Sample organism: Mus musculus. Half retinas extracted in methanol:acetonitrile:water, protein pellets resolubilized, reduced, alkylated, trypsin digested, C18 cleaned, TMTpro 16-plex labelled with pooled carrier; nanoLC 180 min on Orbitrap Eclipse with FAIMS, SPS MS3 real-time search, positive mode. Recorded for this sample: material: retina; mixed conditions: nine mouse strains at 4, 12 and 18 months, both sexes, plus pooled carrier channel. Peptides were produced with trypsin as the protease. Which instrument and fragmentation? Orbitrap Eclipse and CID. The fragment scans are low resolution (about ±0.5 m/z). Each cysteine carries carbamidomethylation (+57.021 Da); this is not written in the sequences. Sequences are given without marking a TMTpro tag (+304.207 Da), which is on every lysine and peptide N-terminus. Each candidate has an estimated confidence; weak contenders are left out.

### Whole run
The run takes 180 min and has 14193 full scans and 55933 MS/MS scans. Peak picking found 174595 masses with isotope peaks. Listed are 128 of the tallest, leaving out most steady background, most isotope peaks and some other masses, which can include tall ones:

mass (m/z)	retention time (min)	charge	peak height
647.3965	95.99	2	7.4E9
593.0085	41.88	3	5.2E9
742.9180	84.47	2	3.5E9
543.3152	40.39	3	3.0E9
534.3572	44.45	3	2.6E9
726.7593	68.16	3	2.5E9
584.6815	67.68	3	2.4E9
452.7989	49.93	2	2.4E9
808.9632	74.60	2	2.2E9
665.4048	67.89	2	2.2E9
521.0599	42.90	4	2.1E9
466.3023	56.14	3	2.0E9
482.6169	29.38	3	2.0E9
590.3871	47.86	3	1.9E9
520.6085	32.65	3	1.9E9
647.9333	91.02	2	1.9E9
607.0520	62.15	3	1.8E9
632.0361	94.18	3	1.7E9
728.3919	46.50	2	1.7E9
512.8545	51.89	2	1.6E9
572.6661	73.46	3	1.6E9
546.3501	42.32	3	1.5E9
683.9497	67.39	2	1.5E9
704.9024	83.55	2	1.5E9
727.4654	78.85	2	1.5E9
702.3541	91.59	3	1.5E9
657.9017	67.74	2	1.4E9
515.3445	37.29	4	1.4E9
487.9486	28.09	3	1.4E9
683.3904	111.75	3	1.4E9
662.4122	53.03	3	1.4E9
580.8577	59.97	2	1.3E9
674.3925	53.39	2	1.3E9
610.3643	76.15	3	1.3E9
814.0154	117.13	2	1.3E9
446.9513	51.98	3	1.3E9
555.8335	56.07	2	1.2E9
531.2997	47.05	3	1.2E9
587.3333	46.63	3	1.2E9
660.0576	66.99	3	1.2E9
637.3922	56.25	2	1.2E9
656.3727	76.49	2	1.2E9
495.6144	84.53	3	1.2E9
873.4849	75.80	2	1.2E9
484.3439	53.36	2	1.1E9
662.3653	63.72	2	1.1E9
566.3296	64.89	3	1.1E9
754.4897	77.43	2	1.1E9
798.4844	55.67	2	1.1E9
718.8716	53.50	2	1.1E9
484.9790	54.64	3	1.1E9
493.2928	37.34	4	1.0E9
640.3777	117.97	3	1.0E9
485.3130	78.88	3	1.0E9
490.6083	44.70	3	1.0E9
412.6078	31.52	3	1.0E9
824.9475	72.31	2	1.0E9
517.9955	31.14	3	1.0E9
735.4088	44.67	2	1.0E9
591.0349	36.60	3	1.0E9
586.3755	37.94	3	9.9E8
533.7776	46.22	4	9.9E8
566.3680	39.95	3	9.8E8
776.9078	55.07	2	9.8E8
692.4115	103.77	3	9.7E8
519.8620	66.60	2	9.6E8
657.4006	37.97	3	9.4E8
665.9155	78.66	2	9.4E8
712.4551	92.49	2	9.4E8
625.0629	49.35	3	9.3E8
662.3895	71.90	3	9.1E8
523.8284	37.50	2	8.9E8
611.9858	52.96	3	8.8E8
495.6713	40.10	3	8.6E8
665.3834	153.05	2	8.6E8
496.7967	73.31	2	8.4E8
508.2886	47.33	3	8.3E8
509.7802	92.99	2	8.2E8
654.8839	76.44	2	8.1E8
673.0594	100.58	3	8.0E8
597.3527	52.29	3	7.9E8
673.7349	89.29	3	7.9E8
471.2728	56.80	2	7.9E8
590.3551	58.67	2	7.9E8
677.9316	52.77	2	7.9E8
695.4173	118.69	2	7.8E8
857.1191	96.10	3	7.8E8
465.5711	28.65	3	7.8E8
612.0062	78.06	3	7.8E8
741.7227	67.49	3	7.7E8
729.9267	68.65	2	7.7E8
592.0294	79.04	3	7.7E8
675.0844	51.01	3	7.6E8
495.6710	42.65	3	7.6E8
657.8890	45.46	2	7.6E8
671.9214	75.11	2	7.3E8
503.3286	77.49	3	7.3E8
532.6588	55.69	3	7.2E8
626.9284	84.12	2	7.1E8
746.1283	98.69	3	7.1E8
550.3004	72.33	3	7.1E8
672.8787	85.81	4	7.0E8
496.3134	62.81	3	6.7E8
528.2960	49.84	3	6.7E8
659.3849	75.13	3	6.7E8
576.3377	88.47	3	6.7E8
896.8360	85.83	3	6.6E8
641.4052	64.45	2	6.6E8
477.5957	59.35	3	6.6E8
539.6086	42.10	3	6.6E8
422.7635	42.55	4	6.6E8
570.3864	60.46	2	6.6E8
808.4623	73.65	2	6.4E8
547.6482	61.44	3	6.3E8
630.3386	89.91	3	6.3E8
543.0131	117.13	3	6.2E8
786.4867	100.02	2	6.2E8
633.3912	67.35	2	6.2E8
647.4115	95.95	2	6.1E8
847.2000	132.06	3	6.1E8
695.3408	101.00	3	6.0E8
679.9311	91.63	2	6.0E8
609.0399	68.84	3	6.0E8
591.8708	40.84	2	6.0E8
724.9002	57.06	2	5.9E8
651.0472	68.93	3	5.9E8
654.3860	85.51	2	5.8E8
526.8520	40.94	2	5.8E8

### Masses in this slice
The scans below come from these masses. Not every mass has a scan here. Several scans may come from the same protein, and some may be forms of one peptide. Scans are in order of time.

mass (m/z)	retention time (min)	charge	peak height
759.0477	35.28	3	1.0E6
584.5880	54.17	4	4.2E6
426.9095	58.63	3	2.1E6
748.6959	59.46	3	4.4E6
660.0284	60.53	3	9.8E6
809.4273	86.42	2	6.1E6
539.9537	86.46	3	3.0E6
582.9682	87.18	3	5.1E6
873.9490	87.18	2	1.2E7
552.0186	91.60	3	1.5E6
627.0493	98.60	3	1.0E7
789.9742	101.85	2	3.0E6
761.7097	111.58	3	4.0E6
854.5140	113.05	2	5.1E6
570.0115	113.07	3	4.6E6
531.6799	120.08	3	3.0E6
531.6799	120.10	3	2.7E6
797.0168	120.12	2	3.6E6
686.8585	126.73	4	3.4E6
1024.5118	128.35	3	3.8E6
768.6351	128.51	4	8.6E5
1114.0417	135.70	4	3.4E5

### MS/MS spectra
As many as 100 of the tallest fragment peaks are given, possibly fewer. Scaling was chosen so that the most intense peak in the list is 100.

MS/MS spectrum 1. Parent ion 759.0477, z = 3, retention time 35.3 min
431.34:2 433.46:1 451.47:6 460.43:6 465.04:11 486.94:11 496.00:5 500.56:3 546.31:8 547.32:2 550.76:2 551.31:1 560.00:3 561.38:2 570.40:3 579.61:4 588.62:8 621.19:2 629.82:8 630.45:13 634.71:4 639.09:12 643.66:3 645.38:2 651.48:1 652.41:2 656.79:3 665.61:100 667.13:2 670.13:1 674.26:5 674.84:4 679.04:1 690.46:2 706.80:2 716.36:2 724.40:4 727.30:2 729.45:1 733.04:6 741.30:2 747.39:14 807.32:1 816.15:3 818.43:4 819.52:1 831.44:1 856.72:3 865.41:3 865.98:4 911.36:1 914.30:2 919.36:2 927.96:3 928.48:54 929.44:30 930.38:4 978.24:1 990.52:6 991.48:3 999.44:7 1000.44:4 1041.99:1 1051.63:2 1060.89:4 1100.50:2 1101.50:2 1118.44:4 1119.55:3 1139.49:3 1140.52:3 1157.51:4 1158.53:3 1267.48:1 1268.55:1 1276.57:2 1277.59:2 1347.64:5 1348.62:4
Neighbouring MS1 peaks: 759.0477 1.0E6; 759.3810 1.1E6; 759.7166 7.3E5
Peptide: QQEQTAQGTAPDAVDQQR
Est. probability: 0.99
Assignments: 665.61: b10-H2O++; 928.48: y8+; 929.44: y8+ isotope; 639.09: b9++; 465.04: y8++; 629.82: b9-H2O++; 588.62: b8++; 546.31: y4+; 999.44: y9+; 990.52: b6+; 1347.64: b10+; 1000.44: y9+ isotope; 818.43: b4+; 1157.51: y11+; 1348.62: b10+ isotope; 991.48: b6+ isotope; 865.41: b14++; 645.38: y5+; 716.36: y6+; 547.32: y4+ isotope; 819.52: b4+ isotope

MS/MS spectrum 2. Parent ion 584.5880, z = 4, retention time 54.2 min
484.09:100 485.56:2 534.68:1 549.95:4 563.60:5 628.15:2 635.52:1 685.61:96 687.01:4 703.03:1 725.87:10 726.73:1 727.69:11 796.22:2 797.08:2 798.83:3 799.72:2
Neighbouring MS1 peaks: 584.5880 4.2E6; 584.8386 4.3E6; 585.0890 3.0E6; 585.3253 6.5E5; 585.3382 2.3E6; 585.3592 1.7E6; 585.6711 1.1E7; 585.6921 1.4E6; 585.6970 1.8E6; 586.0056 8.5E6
Peptide: CLKDEDPYVRK
Est. probability: 0.65
Alternative assignments: other (0.35)
Assignments: 484.09: y5++; 685.61: b6++; 725.87: b7-NH3++; 563.60: b4++; 628.15: b5++

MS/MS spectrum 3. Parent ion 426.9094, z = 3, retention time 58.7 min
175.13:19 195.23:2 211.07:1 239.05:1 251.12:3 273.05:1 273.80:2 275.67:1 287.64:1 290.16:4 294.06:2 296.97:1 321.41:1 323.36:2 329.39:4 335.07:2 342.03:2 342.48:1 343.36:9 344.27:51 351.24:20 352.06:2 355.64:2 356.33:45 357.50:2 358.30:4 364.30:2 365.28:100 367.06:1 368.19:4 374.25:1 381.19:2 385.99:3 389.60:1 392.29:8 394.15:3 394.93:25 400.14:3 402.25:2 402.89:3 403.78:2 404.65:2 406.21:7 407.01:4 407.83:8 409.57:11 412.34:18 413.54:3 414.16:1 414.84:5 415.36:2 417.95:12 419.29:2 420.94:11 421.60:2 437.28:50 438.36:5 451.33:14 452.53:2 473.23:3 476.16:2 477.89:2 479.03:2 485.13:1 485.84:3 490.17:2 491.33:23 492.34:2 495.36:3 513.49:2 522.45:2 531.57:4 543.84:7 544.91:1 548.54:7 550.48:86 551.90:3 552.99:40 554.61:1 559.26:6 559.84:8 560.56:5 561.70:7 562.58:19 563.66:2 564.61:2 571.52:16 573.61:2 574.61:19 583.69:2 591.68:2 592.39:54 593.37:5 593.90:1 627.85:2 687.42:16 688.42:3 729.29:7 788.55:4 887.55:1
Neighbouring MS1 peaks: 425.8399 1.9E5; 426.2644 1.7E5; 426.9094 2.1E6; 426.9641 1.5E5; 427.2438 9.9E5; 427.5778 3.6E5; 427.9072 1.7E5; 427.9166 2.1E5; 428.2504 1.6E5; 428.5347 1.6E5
Peptide: SVTHLFDR
Est. probability: 0.99
Assignments: 365.28: b4++; 550.48: y4+; 592.39: b3+; 344.27: y5++; 437.28: y3+; 356.33: b4-H2O++; 552.99: b7++; 394.93: y6++; 491.33: b2+; 175.13: y1+; 687.42: y5+; 420.94: parent-H2O+++; 392.29: b1+; 593.37: b3+ isotope; 438.36: y3+ isotope; 290.16: y2+; 788.55: y6+; 688.42: y5+ isotope; 495.36: b6++; 492.34: b2+ isotope; 419.29: y3-H2O+

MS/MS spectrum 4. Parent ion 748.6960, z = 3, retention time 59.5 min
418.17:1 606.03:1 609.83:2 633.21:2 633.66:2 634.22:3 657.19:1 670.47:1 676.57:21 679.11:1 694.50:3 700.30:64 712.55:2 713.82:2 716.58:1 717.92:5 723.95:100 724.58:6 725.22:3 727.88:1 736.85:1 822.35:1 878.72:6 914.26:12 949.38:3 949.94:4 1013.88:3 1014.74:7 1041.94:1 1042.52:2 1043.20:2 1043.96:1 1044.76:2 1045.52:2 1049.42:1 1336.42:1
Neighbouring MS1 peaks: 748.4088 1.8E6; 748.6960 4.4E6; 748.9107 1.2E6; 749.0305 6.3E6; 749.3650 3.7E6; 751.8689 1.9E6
Peptide: LQNGEHEEAGTGDLAAEAAG
Est. probability: 0.99
Assignments: 723.95: b19+++; 676.57: b10-H2O++; 914.26: b15++ or y19++; 878.72: b14++; 949.94: b16++; 1013.88: b17++

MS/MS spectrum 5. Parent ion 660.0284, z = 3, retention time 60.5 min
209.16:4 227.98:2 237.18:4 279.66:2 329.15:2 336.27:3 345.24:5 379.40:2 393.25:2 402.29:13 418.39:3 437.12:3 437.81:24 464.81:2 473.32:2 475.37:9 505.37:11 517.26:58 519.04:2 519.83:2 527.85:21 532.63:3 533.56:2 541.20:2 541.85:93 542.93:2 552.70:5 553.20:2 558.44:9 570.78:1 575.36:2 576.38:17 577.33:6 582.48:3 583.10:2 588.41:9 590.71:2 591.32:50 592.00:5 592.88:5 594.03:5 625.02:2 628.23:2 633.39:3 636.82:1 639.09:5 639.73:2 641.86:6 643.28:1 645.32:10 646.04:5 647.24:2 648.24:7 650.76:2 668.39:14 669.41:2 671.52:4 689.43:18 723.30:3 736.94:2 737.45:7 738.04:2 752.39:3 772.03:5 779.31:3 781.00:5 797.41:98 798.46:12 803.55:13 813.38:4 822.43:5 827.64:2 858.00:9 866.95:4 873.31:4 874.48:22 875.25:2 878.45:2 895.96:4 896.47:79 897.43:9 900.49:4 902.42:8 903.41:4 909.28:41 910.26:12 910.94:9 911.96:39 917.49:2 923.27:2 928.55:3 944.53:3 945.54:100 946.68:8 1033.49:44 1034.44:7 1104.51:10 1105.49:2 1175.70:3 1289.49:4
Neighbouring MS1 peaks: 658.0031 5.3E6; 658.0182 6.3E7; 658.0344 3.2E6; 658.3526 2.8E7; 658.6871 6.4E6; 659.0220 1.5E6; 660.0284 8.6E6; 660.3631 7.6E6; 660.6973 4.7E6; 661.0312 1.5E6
Peptide: GITINAAHVEYSTAAR
Est. probability: 0.99
Assignments: 945.54: b7+; 797.41: y7+; 541.85: b8++; 896.47: y8+; 517.26: y9++; 591.32: b9++; 1033.49: y9+; 437.81: b6++; 874.48: b6+; 689.43: b4+; 576.38: b3+; 668.39: y6+; 803.55: b5+; 402.29: b5++; 798.46: y7+ isotope; 505.37: y5+; 1104.51: y10+; 645.32: y12++; 475.37: b2+; 858.00: b14-H2O++; 588.41: y11++; 897.43: y8+ isotope; 558.44: b3-H2O+; 902.42: b15++; 946.68: b7+ isotope; 737.45: b11++; 1034.44: y9+ isotope; 577.33: b3+ isotope; 781.00: b12++; 552.70: y10++; 866.95: b14++; 671.52: b4-H2O+; 1175.70: y11+; 418.39: y4+; 928.55: b7-NH3+; 752.39: y14++; 1105.49: y10+ isotope; 669.41: y6+ isotope

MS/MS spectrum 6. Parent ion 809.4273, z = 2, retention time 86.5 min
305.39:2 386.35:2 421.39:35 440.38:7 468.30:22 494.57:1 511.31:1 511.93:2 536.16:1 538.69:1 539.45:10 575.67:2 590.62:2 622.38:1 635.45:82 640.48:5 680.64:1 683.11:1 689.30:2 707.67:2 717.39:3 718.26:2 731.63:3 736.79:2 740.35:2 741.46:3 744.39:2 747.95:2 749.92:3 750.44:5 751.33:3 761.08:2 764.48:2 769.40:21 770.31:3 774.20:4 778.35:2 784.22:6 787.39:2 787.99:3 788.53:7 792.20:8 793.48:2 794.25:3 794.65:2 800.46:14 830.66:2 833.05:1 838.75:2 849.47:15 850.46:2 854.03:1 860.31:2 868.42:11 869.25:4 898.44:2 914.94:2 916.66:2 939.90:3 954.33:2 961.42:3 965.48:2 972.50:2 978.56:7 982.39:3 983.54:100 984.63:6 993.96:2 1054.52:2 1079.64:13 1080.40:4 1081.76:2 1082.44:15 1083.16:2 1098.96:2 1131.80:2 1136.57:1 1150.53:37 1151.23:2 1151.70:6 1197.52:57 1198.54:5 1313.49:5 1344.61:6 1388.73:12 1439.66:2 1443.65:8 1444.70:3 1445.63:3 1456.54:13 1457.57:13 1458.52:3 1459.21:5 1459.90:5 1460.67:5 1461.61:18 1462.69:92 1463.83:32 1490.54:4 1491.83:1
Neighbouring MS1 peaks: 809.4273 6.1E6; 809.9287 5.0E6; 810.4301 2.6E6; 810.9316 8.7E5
Peptide: YATEVDVDFVR
Est. probability: 0.99
Assignments: 983.54: b6+; 635.45: y5+; 1197.52: b8+; 1150.53: y10+; 421.39: y3+; 468.30: b1+; 769.40: b4+; 1082.44: b7+; 849.47: y7+; 800.46: parent-H2O++; 1079.64: y9+; 868.42: b5+; 539.45: b2+; 1443.65: b10+; 440.38: a1+; 978.56: y8+; 1344.61: b9+; 984.63: b6+ isotope; 1198.54: b8+ isotope; 640.48: b3+; 750.44: y6+; 869.25: b5+ isotope; 1444.70: b10+ isotope; 770.31: b4+ isotope; 741.46: a4+; 961.42: y8-NH3+; 965.48: b6-H2O+

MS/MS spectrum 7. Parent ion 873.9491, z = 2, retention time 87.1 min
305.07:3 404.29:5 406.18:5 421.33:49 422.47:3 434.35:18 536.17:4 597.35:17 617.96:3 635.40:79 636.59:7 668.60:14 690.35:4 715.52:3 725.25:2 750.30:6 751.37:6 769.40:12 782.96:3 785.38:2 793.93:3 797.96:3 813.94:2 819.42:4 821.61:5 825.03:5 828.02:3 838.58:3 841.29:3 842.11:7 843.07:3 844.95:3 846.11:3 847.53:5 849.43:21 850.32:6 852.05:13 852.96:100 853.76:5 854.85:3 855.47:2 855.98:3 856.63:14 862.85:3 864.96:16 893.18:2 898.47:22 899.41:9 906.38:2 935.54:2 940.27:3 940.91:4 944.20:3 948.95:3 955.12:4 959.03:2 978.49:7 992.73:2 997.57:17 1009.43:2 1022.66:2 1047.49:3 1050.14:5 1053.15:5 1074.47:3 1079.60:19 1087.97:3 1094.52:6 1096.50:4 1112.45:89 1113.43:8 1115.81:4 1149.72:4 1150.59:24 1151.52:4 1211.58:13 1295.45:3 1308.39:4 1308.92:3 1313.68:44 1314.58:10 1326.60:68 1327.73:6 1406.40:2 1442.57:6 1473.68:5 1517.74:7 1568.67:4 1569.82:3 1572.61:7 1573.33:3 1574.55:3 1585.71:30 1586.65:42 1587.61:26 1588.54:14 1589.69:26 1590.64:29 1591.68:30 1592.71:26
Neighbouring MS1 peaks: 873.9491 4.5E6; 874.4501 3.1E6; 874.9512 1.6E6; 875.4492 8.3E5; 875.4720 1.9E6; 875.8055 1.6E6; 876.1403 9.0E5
Against scan 6, this peptide measures about 129.04 Da heavier. Recurring here: scan 6's y3+, y5+, y7+, y8+, y9+ and y10+. Moved by the same mass: scan 6's b1+ to 597.35 (b2+ here), b3+ to 769.40 (b4+ here), b4+ to 898.47 (b5+ here), b5+ to 997.57 (b6+ here), b6+ to 1112.45 (b7+ here).
Peptide: EYATEVDVDFVR
Est. probability: 0.99
Assignments: 1112.45: b7+; 635.40: y5+; 1326.60: b9+; 421.33: y3+; 1313.68: y11+; 1150.59: y10+; 898.47: b5+; 849.43: y7+; 1079.60: y9+; 434.35: b1+; 997.57: b6+; 597.35: b2+; 864.96: parent-H2O++; 1211.58: b8+; 769.40: b4+; 1314.58: y11+ isotope; 899.41: b5+ isotope; 1113.43: b7+ isotope; 636.59: y5+ isotope; 978.49: y8+; 1094.52: b7-H2O+; 1327.73: b9+ isotope; 850.32: y7+ isotope; 751.37: b4-H2O+; 404.29: y3-NH3+; 1473.68: b10+; 1151.52: y10+ isotope; 422.47: y3+ isotope

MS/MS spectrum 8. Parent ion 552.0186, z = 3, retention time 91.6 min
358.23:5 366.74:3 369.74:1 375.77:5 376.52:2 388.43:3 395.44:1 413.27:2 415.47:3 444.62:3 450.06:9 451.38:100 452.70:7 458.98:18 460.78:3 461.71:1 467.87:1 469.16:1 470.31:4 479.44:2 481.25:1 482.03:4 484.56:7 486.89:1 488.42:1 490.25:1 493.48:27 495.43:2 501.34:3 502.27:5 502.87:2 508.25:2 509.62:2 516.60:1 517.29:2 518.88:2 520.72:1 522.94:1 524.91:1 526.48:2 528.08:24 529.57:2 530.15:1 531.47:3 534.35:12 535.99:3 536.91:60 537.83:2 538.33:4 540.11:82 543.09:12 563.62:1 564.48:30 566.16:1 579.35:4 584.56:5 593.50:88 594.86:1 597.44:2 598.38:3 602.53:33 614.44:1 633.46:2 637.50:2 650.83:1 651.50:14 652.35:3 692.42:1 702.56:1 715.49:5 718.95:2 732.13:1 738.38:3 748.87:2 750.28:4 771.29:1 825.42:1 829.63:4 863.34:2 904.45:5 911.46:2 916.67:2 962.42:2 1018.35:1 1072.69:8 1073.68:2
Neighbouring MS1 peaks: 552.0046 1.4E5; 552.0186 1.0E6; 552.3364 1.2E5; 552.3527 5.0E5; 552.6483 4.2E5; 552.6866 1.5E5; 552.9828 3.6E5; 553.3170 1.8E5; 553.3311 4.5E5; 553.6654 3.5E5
Peptide: ILAINSSSLK
Est. probability: 0.99
Assignments: 451.38: y1+; 593.50: b9-H2O++; 536.91: b8-H2O++; 602.53: b9++ or b3+; 564.48: y2+; 493.48: b7-H2O++; 458.98: b6++; 651.50: y3+; 450.06: b6-H2O++; 1072.69: b8-H2O+; 584.56: b3-H2O+; 715.49: b4+; 829.63: b5+; 470.31: y6++; 652.35: y3+ isotope; 531.47: b2+; 415.47: b5++; 413.27: y5++

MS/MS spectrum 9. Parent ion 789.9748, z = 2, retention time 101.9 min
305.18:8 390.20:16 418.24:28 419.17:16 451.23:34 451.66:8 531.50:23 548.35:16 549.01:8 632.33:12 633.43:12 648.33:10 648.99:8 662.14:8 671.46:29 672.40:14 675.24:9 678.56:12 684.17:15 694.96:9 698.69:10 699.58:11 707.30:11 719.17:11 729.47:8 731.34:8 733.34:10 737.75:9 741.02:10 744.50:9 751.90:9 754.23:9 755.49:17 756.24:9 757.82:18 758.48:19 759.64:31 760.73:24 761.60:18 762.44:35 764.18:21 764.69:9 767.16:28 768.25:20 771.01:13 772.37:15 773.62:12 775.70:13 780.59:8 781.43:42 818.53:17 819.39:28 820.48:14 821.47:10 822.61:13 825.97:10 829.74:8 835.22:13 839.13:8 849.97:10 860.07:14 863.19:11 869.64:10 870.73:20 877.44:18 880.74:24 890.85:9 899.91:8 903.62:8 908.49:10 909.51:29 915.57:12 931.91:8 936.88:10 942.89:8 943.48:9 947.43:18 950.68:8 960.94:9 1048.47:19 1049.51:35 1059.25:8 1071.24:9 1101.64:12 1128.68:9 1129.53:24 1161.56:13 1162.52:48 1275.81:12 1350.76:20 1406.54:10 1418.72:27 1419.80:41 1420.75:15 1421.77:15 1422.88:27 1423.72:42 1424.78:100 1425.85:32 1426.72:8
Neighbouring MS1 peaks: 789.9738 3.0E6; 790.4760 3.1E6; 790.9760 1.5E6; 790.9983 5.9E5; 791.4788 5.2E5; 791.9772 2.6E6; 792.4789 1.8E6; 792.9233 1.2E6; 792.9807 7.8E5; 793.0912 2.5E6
Peptide: LLTEFGYK
Est. probability: 0.80
Alternative assignments: other (0.20)
Assignments: 781.43: parent-H2O++; 451.23: y1+; 671.46: y3+; 418.24: b1+; 531.50: b2+; 1048.47: y6+; 947.43: y5+; 818.53: y4+; 390.20: a1+; 672.40: y3+ isotope; 1161.56: y7+; 632.33: b3+; 908.49: b5+; 1128.68: b7+

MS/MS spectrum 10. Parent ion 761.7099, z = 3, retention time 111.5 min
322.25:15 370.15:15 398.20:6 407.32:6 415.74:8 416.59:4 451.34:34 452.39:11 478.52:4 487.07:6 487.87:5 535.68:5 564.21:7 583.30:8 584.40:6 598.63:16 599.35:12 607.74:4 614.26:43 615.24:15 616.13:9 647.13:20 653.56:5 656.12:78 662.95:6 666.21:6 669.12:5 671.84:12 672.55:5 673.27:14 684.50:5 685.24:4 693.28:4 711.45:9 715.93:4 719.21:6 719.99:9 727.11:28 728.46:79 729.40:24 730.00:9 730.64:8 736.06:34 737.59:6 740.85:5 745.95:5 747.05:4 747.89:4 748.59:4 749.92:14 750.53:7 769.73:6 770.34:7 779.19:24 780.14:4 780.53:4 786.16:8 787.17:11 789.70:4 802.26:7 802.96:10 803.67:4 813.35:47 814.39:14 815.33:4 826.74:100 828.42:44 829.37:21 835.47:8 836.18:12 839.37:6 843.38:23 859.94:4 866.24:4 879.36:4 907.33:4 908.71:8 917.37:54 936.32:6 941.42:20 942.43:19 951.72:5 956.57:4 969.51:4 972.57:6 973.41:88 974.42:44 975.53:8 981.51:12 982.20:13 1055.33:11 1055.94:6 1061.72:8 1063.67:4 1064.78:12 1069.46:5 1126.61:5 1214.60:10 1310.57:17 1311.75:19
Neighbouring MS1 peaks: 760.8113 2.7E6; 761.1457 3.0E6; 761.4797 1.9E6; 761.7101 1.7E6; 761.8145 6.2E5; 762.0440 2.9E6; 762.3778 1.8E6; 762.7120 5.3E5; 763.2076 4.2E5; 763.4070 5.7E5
Peptide: FMTECPSGQLTLYEFR
Est. probability: 0.99
Assignments: 826.74: b12-H2O++; 973.41: b5+; 728.46: b10++; 656.12: y11++; 917.37: b13++; 813.35: b4+; 828.42: y6+; 974.42: b5+ isotope; 614.26: y4+; 736.06: y12++; 451.34: y3+; 727.11: y5+ or y12-H2O++; 779.19: b11++; 829.37: y6+ isotope; 941.42: y7+; 1310.57: y11+; 322.25: y2+; 615.24: y4+ isotope; 814.39: b4+ isotope; 671.84: b9++; 981.51: b14++; 1055.33: b15++; 1214.60: b8+; 835.47: b12++; 583.30: b2+; 684.50: b3+; 1126.61: y9+; 1069.46: y8+

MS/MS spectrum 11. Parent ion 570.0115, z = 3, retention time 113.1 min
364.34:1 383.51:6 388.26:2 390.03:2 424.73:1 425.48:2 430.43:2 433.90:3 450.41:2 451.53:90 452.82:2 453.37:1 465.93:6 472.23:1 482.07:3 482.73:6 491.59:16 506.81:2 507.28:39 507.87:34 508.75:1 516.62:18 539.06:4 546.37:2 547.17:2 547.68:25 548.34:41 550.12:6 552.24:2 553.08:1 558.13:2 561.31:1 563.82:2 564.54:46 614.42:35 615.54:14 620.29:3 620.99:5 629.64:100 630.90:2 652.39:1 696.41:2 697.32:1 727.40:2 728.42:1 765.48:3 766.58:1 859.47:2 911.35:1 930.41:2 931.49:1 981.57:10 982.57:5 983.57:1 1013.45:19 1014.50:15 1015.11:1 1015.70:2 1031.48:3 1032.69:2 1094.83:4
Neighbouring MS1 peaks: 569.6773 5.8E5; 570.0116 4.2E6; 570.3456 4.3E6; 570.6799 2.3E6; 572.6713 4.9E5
Peptide: LDYYATLLK
Est. probability: 0.99
Assignments: 629.64: b8++; 451.53: y1+; 564.54: y2+; 507.28: y6++ or b6-H2O++; 1013.45: b6-H2O+; 516.62: b6++; 1014.50: b6-H2O+ isotope; 465.93: b5++; 1031.48: b6+; 430.43: b4++

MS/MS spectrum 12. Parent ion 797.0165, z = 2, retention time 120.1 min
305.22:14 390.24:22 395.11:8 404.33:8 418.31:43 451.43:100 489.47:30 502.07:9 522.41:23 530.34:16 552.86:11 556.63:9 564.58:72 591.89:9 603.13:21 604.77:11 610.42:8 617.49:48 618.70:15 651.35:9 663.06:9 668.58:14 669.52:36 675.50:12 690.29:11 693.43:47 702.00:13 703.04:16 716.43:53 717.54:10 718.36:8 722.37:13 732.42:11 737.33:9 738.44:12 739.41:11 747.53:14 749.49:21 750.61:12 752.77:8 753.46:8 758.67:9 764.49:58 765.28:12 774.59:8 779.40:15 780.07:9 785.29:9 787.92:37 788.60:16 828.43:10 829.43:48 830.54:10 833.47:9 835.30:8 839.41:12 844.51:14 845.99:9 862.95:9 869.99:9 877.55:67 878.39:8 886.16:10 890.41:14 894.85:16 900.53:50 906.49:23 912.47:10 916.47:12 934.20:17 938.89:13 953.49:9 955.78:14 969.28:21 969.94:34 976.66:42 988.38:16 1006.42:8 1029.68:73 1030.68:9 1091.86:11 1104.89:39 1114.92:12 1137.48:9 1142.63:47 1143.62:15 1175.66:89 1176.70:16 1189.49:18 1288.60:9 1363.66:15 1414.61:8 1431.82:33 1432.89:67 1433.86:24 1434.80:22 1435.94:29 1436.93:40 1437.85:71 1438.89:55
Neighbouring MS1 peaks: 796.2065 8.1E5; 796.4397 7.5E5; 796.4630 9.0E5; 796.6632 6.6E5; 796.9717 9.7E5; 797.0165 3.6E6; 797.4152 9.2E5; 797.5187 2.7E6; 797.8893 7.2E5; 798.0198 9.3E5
Peptide: IAQVLAELK
Est. probability: 0.99
Assignments: 451.43: y1+; 1175.66: y8+; 1029.68: b7+; 564.58: y2+; 877.55: y5+; 764.49: y4+; 716.43: b4+; 900.53: b6+; 829.43: b5+; 617.49: b3+; 1142.63: b8+; 693.43: y3+; 418.31: b1+; 976.66: y6+; 1104.89: y7+; 787.92: parent-H2O++; 489.47: b2+; 390.24: a1+; 1176.70: y8+ isotope; 1143.62: b8+ isotope; 552.86: y7++; 830.54: b5+ isotope; 717.54: b4+ isotope; 1030.68: b7+ isotope; 878.39: y5+ isotope

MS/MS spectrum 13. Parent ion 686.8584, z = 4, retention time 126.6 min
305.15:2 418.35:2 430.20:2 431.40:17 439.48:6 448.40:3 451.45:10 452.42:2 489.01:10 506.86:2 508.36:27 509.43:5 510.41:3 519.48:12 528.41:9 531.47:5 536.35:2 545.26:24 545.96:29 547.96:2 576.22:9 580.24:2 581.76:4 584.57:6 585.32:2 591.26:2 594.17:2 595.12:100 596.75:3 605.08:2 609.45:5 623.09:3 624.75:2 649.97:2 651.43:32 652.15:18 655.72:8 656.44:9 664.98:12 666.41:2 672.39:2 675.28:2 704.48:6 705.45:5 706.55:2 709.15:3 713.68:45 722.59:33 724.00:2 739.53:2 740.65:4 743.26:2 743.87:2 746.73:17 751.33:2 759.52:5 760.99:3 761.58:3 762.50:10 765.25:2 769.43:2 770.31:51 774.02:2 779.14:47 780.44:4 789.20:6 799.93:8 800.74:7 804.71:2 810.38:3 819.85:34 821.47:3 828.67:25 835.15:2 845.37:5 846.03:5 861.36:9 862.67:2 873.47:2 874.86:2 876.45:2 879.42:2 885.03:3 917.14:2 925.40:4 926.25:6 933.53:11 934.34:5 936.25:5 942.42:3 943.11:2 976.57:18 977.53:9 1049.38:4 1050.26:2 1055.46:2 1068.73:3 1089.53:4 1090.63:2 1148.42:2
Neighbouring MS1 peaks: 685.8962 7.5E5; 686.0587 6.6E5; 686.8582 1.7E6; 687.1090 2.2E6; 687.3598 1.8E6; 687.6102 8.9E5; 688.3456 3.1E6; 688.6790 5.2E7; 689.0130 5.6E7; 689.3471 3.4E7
Peptide: ISAEGVDIVLDCLCGDNTGK
Est. probability: 0.99
Assignments: 595.12: b9++; 779.14: y11++; 722.59: y10++; 651.43: b10++; 508.36: y2+; 828.67: y12++; 976.57: b7+; 431.40: b6++; 664.98: y9++; 933.53: y14-H2O++; 762.50: b5+; 451.45: y1+; 489.01: b7++; 528.41: y7++; 977.53: b7+ isotope; 509.43: y2+ isotope; 609.45: y3+; 885.03: y13++; 821.47: y5-NH3+; 452.42: y1+ isotope

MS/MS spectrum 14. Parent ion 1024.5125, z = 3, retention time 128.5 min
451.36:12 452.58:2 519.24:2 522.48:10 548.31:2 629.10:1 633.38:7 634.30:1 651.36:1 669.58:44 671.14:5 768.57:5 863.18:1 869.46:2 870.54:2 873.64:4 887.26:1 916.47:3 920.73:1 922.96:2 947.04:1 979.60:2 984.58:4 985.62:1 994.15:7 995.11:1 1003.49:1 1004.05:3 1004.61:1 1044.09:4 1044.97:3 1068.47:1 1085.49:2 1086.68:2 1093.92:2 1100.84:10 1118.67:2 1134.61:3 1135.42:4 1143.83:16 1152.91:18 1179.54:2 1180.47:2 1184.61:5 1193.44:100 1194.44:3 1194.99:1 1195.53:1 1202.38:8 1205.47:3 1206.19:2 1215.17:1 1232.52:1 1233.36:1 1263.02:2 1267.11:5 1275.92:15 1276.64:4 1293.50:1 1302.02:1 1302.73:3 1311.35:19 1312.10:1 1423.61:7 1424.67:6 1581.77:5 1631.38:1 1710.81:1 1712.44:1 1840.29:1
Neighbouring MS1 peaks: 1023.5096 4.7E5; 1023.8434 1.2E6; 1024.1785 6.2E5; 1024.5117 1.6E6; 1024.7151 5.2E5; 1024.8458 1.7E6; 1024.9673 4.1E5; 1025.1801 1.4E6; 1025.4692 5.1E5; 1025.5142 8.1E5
Peptide: TINPWSDSSMSAEEFTDTVFAK
Est. probability: 0.99
Assignments: 1193.44: b19-H2O++; 669.58: y3+; 1311.35: b21++; 1152.91: b18++; 1143.83: b18-H2O++; 1275.92: b20++; 451.36: y1+; 522.48: y2+; 1202.38: b19++; 1423.61: b10+; 994.15: b15++; 633.38: b3+; 1424.67: b10+ isotope; 768.57: y4+; 1581.77: b12+; 984.58: y6+; 916.47: b5+; 1205.47: b8+; 869.46: y5+; 1710.81: b13+; 634.30: b3+ isotope; 985.62: y6+ isotope

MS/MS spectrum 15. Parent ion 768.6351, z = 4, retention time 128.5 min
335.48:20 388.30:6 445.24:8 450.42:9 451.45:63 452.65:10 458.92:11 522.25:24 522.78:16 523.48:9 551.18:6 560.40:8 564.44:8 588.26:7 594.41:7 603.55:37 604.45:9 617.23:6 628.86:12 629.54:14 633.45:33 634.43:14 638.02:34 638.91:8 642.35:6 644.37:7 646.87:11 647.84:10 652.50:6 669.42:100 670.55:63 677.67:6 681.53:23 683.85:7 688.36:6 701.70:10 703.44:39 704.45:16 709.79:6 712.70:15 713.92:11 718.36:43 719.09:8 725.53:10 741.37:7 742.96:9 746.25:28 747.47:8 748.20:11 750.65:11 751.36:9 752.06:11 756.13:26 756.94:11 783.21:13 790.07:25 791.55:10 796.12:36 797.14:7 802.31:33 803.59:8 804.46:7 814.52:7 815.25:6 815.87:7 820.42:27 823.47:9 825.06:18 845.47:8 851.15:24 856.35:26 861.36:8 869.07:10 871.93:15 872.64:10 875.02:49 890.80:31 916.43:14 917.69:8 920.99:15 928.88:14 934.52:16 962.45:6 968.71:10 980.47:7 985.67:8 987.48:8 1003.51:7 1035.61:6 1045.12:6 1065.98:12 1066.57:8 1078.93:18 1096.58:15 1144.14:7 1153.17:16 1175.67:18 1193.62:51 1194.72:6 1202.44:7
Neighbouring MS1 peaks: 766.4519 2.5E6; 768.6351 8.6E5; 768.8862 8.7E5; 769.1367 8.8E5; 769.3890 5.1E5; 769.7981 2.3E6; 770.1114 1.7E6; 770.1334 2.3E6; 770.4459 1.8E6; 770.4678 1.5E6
The same neutral mass as scan 14, in a different charge state and at about the same time. The peaks in common include that scan's b3+, b5+, y1+, y2+ and y3+.
Peptide: TINPWSDSSMSAEEFTDTVFAK
Est. probability: 0.99
Assignments: 669.42: y3+; 451.45: y1+; 603.55: b8++; 633.45: b3+; 890.80: y13++; 756.13: b11++; 522.25: y2+; 681.53: y9++; 335.48: y3++; 825.06: y12++; 916.43: b5+; 634.43: b3+ isotope; 791.55: b12++; 452.65: y1+ isotope; 1003.51: b6+; 652.50: y3-NH3+

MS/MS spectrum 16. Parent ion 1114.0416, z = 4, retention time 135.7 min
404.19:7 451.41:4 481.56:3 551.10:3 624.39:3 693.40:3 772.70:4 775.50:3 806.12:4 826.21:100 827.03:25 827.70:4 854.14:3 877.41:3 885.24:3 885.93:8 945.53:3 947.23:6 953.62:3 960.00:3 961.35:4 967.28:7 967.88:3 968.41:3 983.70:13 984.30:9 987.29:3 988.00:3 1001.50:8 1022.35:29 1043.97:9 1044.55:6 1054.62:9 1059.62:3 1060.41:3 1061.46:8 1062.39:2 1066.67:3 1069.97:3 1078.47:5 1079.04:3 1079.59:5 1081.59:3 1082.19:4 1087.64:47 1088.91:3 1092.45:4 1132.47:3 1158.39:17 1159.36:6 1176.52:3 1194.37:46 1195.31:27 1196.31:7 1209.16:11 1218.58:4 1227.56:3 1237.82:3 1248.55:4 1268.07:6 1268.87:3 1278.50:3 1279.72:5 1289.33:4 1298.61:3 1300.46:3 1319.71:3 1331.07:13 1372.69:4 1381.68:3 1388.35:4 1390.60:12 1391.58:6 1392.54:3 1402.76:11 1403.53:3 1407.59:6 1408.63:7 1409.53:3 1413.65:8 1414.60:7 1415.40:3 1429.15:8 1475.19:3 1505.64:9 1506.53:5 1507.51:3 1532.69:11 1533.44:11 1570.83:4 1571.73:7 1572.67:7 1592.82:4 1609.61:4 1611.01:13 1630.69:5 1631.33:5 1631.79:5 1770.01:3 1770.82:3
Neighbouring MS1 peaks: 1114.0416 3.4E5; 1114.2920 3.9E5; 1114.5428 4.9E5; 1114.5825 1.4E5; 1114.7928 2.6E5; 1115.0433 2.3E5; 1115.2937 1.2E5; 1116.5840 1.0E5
Peptide: VPPPVFYNKPPEIDITCWDADPVPEEEEGFEGGD
Est. probability: 0.90
Assignments: 826.21: b9++; 1087.64: b7-NH3+ or b23+++; 1194.37: y11+; 1195.31: y11+ isotope; 1158.39: b15++; 1390.60: y13+; 1209.16: b16++; 1532.69: b21++; 1505.64: y14+; 1043.97: b13++; 404.19: b1+; 1391.58: y13+ isotope; 1506.53: y14+ isotope; 1218.58: b8+; 1176.52: y11-H2O+

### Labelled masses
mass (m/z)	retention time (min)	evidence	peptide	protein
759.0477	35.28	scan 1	QQEQTAQGTAPDAVDQQR	Lrba
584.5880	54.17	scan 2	CLKDEDPYVRK (uncertain)	Ap1b1 (or a close relative), if the peptide is right
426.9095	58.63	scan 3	SVTHLFDR	Vat1l
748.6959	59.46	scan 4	LQNGEHEEAGTGDLAAEAAG	Guca1a
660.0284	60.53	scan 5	GITINAAHVEYSTAAR	Tufm
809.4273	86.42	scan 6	YATEVDVDFVR	Ap1b1 (or a close relative)
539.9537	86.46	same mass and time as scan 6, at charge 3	YATEVDVDFVR	Ap1b1 (or a close relative)
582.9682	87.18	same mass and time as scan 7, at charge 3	EYATEVDVDFVR	Ap1b1 (or a close relative)
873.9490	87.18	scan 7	EYATEVDVDFVR	Ap1b1 (or a close relative)
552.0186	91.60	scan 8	ILAINSSSLK	Grip1
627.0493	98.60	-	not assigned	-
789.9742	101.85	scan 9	LLTEFGYK (uncertain)	Tufm, if the peptide is right
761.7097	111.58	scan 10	FMTECPSGQLTLYEFR	Guca1a
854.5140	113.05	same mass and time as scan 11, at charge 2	LDYYATLLK	Ap1b1
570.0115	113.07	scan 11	LDYYATLLK	Ap1b1
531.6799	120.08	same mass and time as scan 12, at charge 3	IAQVLAELK	Ap1b1 (or a close relative)
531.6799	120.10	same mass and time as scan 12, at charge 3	IAQVLAELK	Ap1b1 (or a close relative)
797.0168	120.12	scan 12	IAQVLAELK	Ap1b1 (or a close relative)
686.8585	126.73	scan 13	ISAEGVDIVLDCLCGDNTGK	Vat1l
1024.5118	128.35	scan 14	TINPWSDSSMSAEEFTDTVFAK	Guca1a
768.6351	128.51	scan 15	TINPWSDSSMSAEEFTDTVFAK	Guca1a
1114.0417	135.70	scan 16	VPPPVFYNKPPEIDITCWDADPVPEEEEGFEGGD	Dbn1

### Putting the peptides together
- Scans 3 and 13: 2 peptides of Synaptic vesicle membrane protein VAT-1 homolog-like (Vat1l, Q80TB8). These scans cover residues 222-229 and 240-259 of its 417 residues.
- Scans 4, 10, 14 and 15: 3 peptides of Guanylyl cyclase-activating protein 1 (Guca1a, P43081). These scans cover residues 25-40, 121-142 and 183-202 of its 202 residues.
- Scans 6, 7, 11 and 12: 4 peptides of AP-1 complex subunit beta-1 (Ap1b1, O35643). These scans cover residues 274-282 and 351-371 of its 943 residues. 3 of the peptides could also come from a close relative. Scan 2 may belong here too.